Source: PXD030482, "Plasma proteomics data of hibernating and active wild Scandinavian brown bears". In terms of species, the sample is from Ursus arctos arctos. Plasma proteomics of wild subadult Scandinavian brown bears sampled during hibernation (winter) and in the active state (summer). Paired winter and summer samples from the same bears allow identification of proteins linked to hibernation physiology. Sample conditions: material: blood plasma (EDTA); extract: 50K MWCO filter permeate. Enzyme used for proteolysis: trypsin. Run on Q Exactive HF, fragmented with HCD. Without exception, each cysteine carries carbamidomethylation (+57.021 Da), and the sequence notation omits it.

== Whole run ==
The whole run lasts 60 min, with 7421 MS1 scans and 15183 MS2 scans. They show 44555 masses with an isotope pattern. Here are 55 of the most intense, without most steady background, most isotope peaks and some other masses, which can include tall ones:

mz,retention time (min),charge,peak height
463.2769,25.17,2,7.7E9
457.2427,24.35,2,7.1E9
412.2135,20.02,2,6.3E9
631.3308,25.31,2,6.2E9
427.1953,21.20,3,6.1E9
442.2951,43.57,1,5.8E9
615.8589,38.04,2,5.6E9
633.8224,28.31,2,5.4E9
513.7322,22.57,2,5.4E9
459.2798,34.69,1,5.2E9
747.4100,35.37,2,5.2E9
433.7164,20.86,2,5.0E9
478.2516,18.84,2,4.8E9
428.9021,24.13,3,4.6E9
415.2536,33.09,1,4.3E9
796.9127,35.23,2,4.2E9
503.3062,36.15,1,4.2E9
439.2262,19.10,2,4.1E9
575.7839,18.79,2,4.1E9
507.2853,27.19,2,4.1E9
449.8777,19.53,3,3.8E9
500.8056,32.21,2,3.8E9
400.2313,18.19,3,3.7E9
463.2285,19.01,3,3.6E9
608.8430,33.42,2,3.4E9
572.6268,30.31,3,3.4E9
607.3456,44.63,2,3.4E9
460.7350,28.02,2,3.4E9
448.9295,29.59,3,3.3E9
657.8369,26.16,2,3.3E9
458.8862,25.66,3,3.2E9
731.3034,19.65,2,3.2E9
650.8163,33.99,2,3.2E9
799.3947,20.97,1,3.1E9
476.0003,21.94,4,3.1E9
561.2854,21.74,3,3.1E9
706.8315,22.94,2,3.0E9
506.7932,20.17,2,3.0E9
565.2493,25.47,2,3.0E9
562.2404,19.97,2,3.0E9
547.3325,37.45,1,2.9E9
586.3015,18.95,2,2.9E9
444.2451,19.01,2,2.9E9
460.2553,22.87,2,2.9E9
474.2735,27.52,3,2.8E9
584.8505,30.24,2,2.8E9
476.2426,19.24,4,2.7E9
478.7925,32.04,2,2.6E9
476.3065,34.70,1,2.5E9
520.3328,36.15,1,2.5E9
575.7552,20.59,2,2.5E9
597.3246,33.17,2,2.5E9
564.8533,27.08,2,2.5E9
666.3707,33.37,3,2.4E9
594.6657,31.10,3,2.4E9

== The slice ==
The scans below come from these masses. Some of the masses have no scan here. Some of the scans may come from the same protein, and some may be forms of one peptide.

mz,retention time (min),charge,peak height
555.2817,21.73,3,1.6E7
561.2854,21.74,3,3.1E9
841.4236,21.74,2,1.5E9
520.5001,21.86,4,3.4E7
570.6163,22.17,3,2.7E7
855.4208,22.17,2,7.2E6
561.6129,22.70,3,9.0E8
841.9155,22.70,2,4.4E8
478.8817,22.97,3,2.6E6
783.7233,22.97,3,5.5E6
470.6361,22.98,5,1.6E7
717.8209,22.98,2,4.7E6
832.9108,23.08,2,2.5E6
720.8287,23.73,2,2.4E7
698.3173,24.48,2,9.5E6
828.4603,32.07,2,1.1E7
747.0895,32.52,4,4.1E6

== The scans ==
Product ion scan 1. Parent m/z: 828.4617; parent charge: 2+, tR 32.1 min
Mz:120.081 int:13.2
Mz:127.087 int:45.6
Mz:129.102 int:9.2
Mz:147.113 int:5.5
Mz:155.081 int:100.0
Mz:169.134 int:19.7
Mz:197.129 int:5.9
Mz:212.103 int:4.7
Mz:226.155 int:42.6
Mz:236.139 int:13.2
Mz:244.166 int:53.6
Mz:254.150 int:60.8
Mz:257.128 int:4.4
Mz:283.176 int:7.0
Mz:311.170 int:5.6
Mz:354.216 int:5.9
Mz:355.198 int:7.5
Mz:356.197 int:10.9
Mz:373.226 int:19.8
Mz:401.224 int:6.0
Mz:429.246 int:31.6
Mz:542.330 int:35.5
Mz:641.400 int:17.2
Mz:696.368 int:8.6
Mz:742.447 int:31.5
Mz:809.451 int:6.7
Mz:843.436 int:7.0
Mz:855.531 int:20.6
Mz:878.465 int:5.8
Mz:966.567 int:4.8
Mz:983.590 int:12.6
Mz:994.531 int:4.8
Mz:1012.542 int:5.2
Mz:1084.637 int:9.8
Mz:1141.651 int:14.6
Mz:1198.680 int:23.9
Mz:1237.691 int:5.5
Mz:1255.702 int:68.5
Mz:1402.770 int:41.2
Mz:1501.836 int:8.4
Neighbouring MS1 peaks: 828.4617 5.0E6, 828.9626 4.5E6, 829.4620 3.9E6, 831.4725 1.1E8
Labelled peaks: 147.113: y1, 542.330: y10++, 1198.680: y11, 1255.702: y12, 1402.770: y13, 254.150: b2, 129.102: y1-H2O, 1237.691: y12-H2O, 236.139: b2-H2O, 226.155: a2, 373.226: a3, 120.081: imm F
Top hit: (+26)-LNFGDDIPSALRIAK
Match confidence: unlikely, 30%
Other contenders: none found
Source protein: E3 ubiquitin-protein ligase CHIP (STUB1, A0A452RBA4, Ursus americanus), if the peptide is right

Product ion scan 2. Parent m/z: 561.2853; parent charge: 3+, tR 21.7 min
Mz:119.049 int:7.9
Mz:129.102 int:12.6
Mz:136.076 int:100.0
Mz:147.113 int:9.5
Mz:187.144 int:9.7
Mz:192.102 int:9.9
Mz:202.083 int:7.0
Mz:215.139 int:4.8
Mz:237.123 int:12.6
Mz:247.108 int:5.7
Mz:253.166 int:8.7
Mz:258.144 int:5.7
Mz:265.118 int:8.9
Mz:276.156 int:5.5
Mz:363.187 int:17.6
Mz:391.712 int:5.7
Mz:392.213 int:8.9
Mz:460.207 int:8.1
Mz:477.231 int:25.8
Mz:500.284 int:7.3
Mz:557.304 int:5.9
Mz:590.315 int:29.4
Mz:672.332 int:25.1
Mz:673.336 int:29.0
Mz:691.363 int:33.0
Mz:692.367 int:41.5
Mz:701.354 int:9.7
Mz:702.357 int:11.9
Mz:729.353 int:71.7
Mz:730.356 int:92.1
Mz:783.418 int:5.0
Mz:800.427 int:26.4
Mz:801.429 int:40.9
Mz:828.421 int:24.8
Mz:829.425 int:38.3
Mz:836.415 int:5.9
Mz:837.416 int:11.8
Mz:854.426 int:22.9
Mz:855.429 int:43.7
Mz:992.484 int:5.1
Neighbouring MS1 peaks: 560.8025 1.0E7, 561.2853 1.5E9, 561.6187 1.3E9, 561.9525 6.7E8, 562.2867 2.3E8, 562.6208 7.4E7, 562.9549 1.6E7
Labelled peaks: 147.113: y1, 276.156: y2, 363.187: y3, 477.231: y4, 590.315: y5, 691.363: y6, 854.426: y7, 500.284: b4, 557.304: b5, 672.332: b6, 729.353: b7, 828.421: b8, 129.102: y1-H2O, 258.144: y2-H2O, 460.207: y4-NH3, 836.415: y7-H2O, 253.166: b2-NH3, 701.354: a7, 800.427: a8, 187.144: int TL-CO, 202.083: int NS, 215.139: int TL, 237.123: int YT-CO, 247.108: int YT-H2O, 265.118: int YT, 136.076: imm Y
Top hit: LRTEGDGVYTLNSEK
Match confidence: confident, 99%
Other contenders: none found
Source protein: Haptoglobin (A0A452S2W8, Ursus americanus)

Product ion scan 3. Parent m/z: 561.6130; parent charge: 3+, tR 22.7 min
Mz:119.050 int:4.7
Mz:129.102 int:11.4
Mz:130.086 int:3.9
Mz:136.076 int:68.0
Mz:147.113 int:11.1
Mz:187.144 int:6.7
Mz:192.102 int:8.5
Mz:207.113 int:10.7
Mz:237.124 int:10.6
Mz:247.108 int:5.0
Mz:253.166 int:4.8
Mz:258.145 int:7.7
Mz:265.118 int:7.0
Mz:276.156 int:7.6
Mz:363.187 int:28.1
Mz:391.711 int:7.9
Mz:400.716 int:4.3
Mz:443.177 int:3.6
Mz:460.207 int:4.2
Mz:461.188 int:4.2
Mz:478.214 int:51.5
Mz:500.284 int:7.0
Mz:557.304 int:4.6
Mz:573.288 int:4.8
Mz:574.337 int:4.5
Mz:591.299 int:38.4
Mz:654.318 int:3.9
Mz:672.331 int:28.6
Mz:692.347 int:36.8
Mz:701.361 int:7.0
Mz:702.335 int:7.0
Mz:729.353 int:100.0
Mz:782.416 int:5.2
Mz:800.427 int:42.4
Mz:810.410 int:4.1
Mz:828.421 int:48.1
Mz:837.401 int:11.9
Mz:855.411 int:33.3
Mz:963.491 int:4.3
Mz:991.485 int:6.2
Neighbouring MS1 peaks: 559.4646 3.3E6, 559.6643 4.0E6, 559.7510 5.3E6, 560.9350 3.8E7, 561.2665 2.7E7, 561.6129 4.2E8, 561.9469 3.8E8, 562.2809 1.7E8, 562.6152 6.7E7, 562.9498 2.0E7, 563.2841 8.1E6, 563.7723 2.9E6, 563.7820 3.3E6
Against scan 2, this peptide measures about 0.98 Da heavier. The peaks in common include that scan's b4, b5, b6, b7, b8, y1, y2 and y3. Shifted by that mass: that scan's y4 to 478.214, y5 to 591.299, y6 to 692.347, y7 to 855.411.
Labelled peaks: 147.113: y1, 276.156: y2, 363.187: y3, 478.214: y4, 591.299: y5, 692.347: y6, 855.411: y7, 500.284: b4, 557.304: b5, 672.331: b6, 729.353: b7, 828.421: b8, 991.485: b9, 129.102: y1-H2O, 130.086: y1-NH3, 258.145: y2-H2O, 460.207: y4-H2O, 461.188: y4-NH3, 573.288: y5-H2O, 837.401: y7-H2O, 253.166: b2-NH3, 654.318: b6-H2O, 810.410: b8-H2O, 701.361: a7, 800.427: a8, 963.491: a9, 237.124: int YT-CO, 247.108: int YT-H2O, 265.118: int YT, 136.076: imm Y
Top hit: LRTEGDGVYTLN(deam)SEK
Match confidence: confident, 99%
Other contenders: none found
Source protein: Haptoglobin (A0A452S2W8, Ursus americanus)

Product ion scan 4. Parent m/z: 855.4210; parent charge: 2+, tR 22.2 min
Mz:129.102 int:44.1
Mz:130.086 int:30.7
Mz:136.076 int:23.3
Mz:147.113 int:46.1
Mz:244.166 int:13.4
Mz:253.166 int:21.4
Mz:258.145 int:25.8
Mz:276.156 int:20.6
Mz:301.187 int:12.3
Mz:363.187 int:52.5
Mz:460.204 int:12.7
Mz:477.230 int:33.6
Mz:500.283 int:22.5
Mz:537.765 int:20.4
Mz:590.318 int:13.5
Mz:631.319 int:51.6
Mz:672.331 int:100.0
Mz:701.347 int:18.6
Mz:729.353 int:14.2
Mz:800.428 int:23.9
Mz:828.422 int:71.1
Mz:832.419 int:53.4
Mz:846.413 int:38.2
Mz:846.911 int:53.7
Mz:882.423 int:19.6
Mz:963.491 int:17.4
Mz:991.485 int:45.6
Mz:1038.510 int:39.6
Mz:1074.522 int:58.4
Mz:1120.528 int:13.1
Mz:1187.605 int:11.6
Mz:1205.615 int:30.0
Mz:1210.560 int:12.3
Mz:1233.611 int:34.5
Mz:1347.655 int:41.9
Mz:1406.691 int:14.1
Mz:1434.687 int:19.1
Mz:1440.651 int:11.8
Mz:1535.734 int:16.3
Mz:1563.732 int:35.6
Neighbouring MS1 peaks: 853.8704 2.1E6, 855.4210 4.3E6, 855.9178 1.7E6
Relative to scan 2, this peptide measures about 27.99 Da heavier. Shared peaks include that scan's b6, b7, b8, y1, y2, y3, y4 and y5. Moved by the same mass: that scan's y7 to 882.423.
Labelled peaks: 147.113: y1, 276.156: y2, 363.187: y3, 477.230: y4, 590.318: y5, 882.423: y7, 1038.510: y9, 1210.560: y11, 1440.651: y13, 500.283: b4, 672.331: b6, 729.353: b7, 828.422: b8, 991.485: b9, 1120.528: b10, 1233.611: b11, 1347.655: b12, 1434.687: b13, 1563.732: b14, 129.102: y1-H2O, 130.086: y1-NH3, 258.145: y2-H2O, 460.204: y4-NH3, 701.347: y6-H2O, 253.166: b2-NH3, 800.428: a8, 963.491: a9, 1205.615: a11, 1406.691: a13, 1535.734: a14, 846.413: prec-H2O++, 846.911: prec-NH3++, 136.076: imm Y
Top hit: LRTEGDGVYT(fo)LNSEK
Match confidence: probable, 90%
Other contenders: none found
Source protein: Haptoglobin (A0A452S2W8, Ursus americanus)

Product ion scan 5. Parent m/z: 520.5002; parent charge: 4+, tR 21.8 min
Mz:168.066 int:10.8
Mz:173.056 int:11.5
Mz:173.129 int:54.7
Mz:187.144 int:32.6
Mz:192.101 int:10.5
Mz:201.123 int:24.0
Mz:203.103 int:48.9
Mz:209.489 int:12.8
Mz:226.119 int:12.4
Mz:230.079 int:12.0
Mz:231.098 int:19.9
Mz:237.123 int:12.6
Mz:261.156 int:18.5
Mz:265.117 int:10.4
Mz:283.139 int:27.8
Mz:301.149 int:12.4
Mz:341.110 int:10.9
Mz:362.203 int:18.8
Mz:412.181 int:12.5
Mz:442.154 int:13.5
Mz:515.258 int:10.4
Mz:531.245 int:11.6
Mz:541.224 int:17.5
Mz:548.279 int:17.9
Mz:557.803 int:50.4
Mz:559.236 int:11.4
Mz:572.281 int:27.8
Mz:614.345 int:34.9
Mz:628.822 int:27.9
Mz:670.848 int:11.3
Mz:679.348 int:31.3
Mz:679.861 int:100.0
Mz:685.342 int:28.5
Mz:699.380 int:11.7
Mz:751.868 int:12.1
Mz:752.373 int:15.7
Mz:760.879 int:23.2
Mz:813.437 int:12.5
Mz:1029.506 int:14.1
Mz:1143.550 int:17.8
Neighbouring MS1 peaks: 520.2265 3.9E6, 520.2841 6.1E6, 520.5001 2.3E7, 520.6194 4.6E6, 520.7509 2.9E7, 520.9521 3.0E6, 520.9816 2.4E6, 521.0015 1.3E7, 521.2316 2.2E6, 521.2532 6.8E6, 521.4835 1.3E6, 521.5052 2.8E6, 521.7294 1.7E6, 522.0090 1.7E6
Labelled peaks: 261.156: y2, 362.203: y3, 548.279: y4, 685.342: y5, 813.437: y6, 1029.506: y8, 515.258: y8++, 1143.550: y9, 572.281: y9++, 628.822: y10++, 679.348: y11++, 760.879: y12++, 231.098: b2, 559.236: b6, 751.868: y12-H2O++, 442.154: b5-H2O, 541.224: b6-H2O, 203.103: a2, 531.245: a6, 173.056: int GD, 230.079: int GDG, 237.123: int YT-CO, 265.117: int YT, 752.373: y12-H2O++ 13C
Top hit: TEGDGVYTLNSEKHWTNK
Match confidence: confident, 99%
Other contenders: none found
Source protein: Haptoglobin (A0A452S2W8, Ursus americanus)

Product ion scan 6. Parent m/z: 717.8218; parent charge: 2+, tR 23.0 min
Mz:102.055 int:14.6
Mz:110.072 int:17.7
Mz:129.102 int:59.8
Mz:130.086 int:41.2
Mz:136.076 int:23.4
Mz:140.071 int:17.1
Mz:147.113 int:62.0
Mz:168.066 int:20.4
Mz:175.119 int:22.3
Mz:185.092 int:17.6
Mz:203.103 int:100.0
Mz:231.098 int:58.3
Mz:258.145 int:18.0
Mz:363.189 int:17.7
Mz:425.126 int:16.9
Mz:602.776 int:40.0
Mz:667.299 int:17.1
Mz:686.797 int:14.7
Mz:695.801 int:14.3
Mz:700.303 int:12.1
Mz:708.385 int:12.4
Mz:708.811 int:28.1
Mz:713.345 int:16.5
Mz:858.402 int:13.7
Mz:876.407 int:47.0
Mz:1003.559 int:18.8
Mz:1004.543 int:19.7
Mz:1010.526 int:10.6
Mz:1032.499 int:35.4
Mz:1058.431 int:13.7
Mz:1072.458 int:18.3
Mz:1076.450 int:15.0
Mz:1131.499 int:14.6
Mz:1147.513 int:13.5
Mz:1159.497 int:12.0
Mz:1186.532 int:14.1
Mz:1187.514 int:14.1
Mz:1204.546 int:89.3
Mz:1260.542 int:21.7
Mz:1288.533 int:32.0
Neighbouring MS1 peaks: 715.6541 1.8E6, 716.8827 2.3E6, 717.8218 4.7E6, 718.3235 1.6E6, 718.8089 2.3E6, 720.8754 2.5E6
Relative to scan 2, the neutral mass is about 247.21 Da lighter. Shared peaks include scan 2's y1 and y3. Shifted by that mass: scan 2's b6 to 425.126 (b4 here).
Labelled peaks: 147.113: y1, 363.189: y3, 1010.526: y9, 1147.513: y10, 1204.546: y11, 602.776: y11++, 667.299: y12++, 231.098: b2, 425.126: b4, 1072.458: b10, 1159.497: b11, 1288.533: b12, 129.102: y1-H2O, 130.086: y1-NH3, 258.145: y2-H2O, 1186.532: y11-H2O, 1187.514: y11-NH3, 203.103: a2, 1131.499: a11, 1260.542: a12, 708.811: prec-H2O++, 102.055: imm E, 136.076: imm Y
Top hit: TEGDGVYTLNSEK and a sodium ion in place of a proton (+21.982 Da), position not fixed by the fragments
Match confidence: probable, 90%
Other contenders: none found
Source protein: Haptoglobin (A0A452S2W8, Ursus americanus)

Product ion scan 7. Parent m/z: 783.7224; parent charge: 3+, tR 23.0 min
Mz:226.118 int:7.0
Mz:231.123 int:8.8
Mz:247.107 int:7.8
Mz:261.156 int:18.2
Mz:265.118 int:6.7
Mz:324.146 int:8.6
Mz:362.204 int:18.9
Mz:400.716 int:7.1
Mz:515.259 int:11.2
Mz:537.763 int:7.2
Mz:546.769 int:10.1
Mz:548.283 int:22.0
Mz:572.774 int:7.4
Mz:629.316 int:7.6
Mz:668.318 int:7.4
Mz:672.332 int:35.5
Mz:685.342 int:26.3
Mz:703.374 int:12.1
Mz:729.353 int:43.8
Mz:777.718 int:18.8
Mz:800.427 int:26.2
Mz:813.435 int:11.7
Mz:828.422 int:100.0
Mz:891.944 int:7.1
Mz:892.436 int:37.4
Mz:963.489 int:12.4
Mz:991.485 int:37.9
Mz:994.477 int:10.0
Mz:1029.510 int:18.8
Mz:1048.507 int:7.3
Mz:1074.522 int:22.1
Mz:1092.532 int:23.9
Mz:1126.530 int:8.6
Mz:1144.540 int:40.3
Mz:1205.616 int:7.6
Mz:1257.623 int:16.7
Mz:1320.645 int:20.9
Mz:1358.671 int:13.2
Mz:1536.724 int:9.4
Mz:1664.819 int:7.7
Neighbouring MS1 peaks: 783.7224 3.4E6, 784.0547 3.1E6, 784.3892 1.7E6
Compared with scan 3, the neutral mass is about 666.33 Da heavier. The peaks in common include scan 3's b6, b7, b8 and b9. Shifted by that mass: that scan's y1 to 813.435 (y6 here), y3 to 1029.510 (y8 here), y4 to 1144.540 (y9 here), y5 to 1257.623 (y10 here), y6 to 1358.671 (y11 here).
Labelled peaks: 261.156: y2, 362.204: y3, 548.283: y4, 685.342: y5, 813.435: y6, 1029.510: y8, 515.259: y8++, 1144.540: y9, 572.774: y9++, 1257.623: y10, 629.316: y10++, 1358.671: y11, 672.332: b6, 729.353: b7, 828.422: b8, 991.485: b9, 1092.532: b10, 546.769: b10++, 1205.616: b11, 1320.645: b12, 1536.724: b14, 1664.819: b15, 994.477: b17++, 668.318: y5-NH3, 1126.530: y9-H2O, 1074.522: b10-H2O, 537.763: b10-H2O++, 892.436: b16-H2O++, 800.427: a8, 963.489: a9, 777.718: prec-H2O+++, 247.107: int YT-H2O, 265.118: int YT, 324.146: int HW
Top hit: LRTEGDGVYTLN(deam)SEKHWTNK
Match confidence: confident, 99%
Other contenders: none found
Source protein: Haptoglobin (A0A452S2W8, Ursus americanus)

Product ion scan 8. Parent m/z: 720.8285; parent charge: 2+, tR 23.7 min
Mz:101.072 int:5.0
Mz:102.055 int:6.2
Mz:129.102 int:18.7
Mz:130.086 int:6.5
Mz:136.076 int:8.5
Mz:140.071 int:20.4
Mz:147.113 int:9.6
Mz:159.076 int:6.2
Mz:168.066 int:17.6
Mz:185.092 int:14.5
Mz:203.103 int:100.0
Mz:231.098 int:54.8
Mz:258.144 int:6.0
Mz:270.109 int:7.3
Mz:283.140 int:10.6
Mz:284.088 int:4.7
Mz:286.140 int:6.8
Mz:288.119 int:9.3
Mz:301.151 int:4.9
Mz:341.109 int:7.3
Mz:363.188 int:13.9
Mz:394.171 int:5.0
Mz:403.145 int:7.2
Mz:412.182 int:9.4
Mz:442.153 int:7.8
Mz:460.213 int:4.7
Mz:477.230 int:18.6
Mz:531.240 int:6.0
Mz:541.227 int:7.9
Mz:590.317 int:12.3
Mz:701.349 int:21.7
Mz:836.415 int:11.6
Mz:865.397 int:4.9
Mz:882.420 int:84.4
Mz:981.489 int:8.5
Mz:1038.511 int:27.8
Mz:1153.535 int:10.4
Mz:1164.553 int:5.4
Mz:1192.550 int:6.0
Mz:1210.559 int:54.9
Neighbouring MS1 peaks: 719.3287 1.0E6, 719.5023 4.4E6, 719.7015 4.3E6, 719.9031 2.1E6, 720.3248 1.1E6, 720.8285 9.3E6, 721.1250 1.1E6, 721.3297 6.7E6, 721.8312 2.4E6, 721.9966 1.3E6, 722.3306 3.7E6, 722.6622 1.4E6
Relative to scan 4, the neutral mass is about 269.19 Da lighter. The peaks in common include scan 4's y1, y3, y4, y5, y7, y9 and y11. Shifted by that mass: scan 4's b4 to 231.098 (b2 here), b6 to 403.145 (b4 here).
Labelled peaks: 147.113: y1, 363.188: y3, 477.230: y4, 590.317: y5, 882.420: y7, 981.489: y8, 1038.511: y9, 1153.535: y10, 1210.559: y11, 231.098: b2, 288.119: b3, 403.145: b4, 129.102: y1-H2O, 130.086: y1-NH3, 258.144: y2-H2O, 701.349: y6-H2O, 865.397: y7-NH3, 1192.550: y11-H2O, 270.109: b3-H2O, 442.153: b5-H2O, 541.227: b6-H2O, 203.103: a2, 102.055: imm E, 136.076: imm Y
Top hit: TEGDGVYT(fo)LNSEK
Match confidence: probable, 90%
Other contenders: none found
Source protein: Haptoglobin (A0A452S2W8, Ursus americanus)

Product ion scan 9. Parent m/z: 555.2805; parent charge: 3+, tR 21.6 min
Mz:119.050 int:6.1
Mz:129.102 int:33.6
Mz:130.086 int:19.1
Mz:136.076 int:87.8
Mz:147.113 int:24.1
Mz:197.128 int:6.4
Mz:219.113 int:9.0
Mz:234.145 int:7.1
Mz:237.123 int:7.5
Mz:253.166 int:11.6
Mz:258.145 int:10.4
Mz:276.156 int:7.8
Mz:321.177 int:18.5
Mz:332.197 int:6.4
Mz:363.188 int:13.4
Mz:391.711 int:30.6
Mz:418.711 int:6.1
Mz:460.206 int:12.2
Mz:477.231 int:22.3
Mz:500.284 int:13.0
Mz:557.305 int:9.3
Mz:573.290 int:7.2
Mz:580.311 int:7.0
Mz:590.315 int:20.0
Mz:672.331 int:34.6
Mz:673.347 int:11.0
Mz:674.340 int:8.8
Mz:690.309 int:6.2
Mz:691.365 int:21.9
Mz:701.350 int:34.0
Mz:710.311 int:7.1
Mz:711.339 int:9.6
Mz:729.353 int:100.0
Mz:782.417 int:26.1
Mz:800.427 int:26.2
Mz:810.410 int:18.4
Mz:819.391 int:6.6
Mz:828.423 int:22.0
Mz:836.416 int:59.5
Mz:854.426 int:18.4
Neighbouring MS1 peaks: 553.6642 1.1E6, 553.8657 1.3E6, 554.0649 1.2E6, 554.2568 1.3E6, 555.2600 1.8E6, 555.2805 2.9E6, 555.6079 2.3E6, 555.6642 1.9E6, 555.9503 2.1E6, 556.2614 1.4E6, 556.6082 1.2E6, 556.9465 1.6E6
Relative to scan 2, this peptide measures about 18.01 Da lighter. Shared peaks include that scan's b6, b7, b8, y1, y2, y3, y4 and y5. Shifted by that mass: scan 2's y6 to 673.347, y7 to 836.416.
Labelled peaks: 147.113: y1, 276.156: y2, 363.188: y3, 477.231: y4, 590.315: y5, 673.347: y6, 836.416: y7, 418.711: y7++, 500.284: b4, 557.305: b5, 672.331: b6, 729.353: b7, 828.423: b8, 129.102: y1-H2O, 130.086: y1-NH3, 258.145: y2-H2O, 460.206: y4-NH3, 573.290: y5-NH3, 819.391: y7-NH3, 253.166: b2-NH3, 711.339: b7-H2O, 810.410: b8-H2O, 800.427: a8, 197.128: int T(-h2o)L, 136.076: imm Y
Top hit: LRTEGDGVYT(-h2o)LNSEK
Match confidence: likely, 70%
Other contenders: none found
Source protein: Haptoglobin (A0A452S2W8, Ursus americanus), if the peptide is right

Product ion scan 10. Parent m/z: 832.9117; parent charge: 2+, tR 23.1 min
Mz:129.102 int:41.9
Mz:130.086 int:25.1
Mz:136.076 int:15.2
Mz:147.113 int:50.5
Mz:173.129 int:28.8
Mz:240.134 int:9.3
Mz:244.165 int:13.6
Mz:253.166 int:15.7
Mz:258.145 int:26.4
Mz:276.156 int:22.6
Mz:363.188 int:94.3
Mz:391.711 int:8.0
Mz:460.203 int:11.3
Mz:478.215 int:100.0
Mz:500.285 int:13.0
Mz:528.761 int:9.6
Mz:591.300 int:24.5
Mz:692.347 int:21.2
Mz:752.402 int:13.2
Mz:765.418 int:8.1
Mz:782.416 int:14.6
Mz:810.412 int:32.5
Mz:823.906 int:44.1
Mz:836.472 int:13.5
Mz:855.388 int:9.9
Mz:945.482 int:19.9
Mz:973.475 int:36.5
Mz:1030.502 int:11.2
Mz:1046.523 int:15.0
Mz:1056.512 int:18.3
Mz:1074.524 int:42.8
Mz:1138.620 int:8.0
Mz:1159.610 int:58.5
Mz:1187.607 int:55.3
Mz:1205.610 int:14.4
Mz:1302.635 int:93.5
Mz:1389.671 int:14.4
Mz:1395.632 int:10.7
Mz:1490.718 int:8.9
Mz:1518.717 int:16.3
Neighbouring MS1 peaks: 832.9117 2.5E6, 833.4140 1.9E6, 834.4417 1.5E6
Labelled peaks: 147.113: y1, 276.156: y2, 363.188: y3, 460.203: y4, 1395.632: y13, 500.285: b4, 1205.610: b11, 1302.635: b12, 1389.671: b13, 1518.717: b14, 129.102: y1-H2O, 130.086: y1-NH3, 258.145: y2-H2O, 253.166: b2-NH3, 810.412: b8-H2O, 973.475: b9-H2O, 1074.524: b10-H2O, 1187.607: b11-H2O, 1490.718: a14, 823.906: prec-H2O++, 136.076: imm Y
Top hit: LRTEGDGVYTLN(-nh3)SEK
Match confidence: possible, 40%
Other contenders: none found
Source protein: Haptoglobin (A0A452S2W8, Ursus americanus), if the peptide is right

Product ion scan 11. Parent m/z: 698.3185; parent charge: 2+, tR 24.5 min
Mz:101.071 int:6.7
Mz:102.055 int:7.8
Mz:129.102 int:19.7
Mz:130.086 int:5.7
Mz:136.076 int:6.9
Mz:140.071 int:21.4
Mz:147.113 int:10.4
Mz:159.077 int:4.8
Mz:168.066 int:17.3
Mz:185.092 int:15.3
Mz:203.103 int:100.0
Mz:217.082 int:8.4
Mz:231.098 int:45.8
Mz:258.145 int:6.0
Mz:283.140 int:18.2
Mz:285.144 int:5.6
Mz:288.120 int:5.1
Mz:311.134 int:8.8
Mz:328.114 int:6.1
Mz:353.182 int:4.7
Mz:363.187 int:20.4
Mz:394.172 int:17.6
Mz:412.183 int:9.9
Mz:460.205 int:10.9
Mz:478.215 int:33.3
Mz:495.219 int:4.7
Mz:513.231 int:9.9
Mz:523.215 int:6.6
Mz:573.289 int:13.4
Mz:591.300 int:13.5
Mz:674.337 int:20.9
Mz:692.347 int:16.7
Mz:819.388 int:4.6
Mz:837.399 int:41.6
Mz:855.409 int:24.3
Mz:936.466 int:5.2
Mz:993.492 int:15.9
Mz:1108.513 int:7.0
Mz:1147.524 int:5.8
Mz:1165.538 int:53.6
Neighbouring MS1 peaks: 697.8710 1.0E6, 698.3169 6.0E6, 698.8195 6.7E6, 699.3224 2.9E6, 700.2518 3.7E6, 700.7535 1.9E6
Compared with scan 6, this peptide measures about 39.01 Da lighter. Shared peaks include scan 6's b2, y1 and y3. Moved by the same mass: scan 6's y10 to 1108.513, y11 to 1165.538.
Labelled peaks: 147.113: y1, 363.187: y3, 460.205: y4, 573.289: y5, 674.337: y6, 837.399: y7, 936.466: y8, 993.492: y9, 1108.513: y10, 1165.538: y11, 231.098: b2, 288.120: b3, 129.102: y1-H2O, 130.086: y1-NH3, 258.145: y2-H2O, 819.388: y7-H2O, 1147.524: y11-H2O, 203.103: a2, 217.082: int SE, 102.055: imm E, 136.076: imm Y
Top hit: TEGDGVYTLN(-nh3)SEK
Match confidence: likely, 75%
Other contenders: none found
Source protein: Haptoglobin (A0A452S2W8, Ursus americanus), if the peptide is right

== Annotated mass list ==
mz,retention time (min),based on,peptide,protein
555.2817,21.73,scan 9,LRTEGDGVYT(-h2o)LNSEK (uncertain),"Haptoglobin (A0A452S2W8), if the peptide is right"
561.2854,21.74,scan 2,LRTEGDGVYTLNSEK,Haptoglobin (A0A452S2W8)
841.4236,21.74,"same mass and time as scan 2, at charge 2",LRTEGDGVYTLNSEK,Haptoglobin (A0A452S2W8)
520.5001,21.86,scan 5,TEGDGVYTLNSEKHWTNK,Haptoglobin (A0A452S2W8)
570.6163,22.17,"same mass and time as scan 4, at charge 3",LRTEGDGVYT(fo)LNSEK,Haptoglobin (A0A452S2W8)
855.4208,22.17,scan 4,LRTEGDGVYT(fo)LNSEK,Haptoglobin (A0A452S2W8)
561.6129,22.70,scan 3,LRTEGDGVYTLN(deam)SEK,Haptoglobin (A0A452S2W8)
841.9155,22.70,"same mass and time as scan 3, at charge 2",LRTEGDGVYTLN(deam)SEK,Haptoglobin (A0A452S2W8)
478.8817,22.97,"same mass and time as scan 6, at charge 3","TEGDGVYTLNSEK plus a sodium ion in place of a proton (+21.982 Da), site not determined",Haptoglobin (A0A452S2W8)
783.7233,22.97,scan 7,LRTEGDGVYTLN(deam)SEKHWTNK,Haptoglobin (A0A452S2W8)
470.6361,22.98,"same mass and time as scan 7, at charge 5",LRTEGDGVYTLN(deam)SEKHWTNK,Haptoglobin (A0A452S2W8)
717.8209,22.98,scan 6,TEGDGVYTLNSEK + a sodium ion in place of a proton (+21.982 Da) (site open),Haptoglobin (A0A452S2W8)
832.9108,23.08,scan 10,LRTEGDGVYTLN(-nh3)SEK (only a guess),"Haptoglobin (A0A452S2W8), if the peptide is right"
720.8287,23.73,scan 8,TEGDGVYT(fo)LNSEK,Haptoglobin (A0A452S2W8)
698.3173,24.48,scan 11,TEGDGVYTLN(-nh3)SEK (uncertain),"Haptoglobin (A0A452S2W8), if the peptide is right"
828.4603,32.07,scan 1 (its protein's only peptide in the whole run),(+26)-LNFGDDIPSALRIAK (only a guess),"STUB1, if the peptide is right (rests on one peptide)"
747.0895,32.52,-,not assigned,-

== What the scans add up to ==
- Scans 2, 3, 4, 5, 6, 7 and 8: 4 peptides of Haptoglobin (A0A452S2W8, Ursus americanus). These scans cover residues 57-76 of its 346 residues. Scans 9, 10 and 11 may belong here too.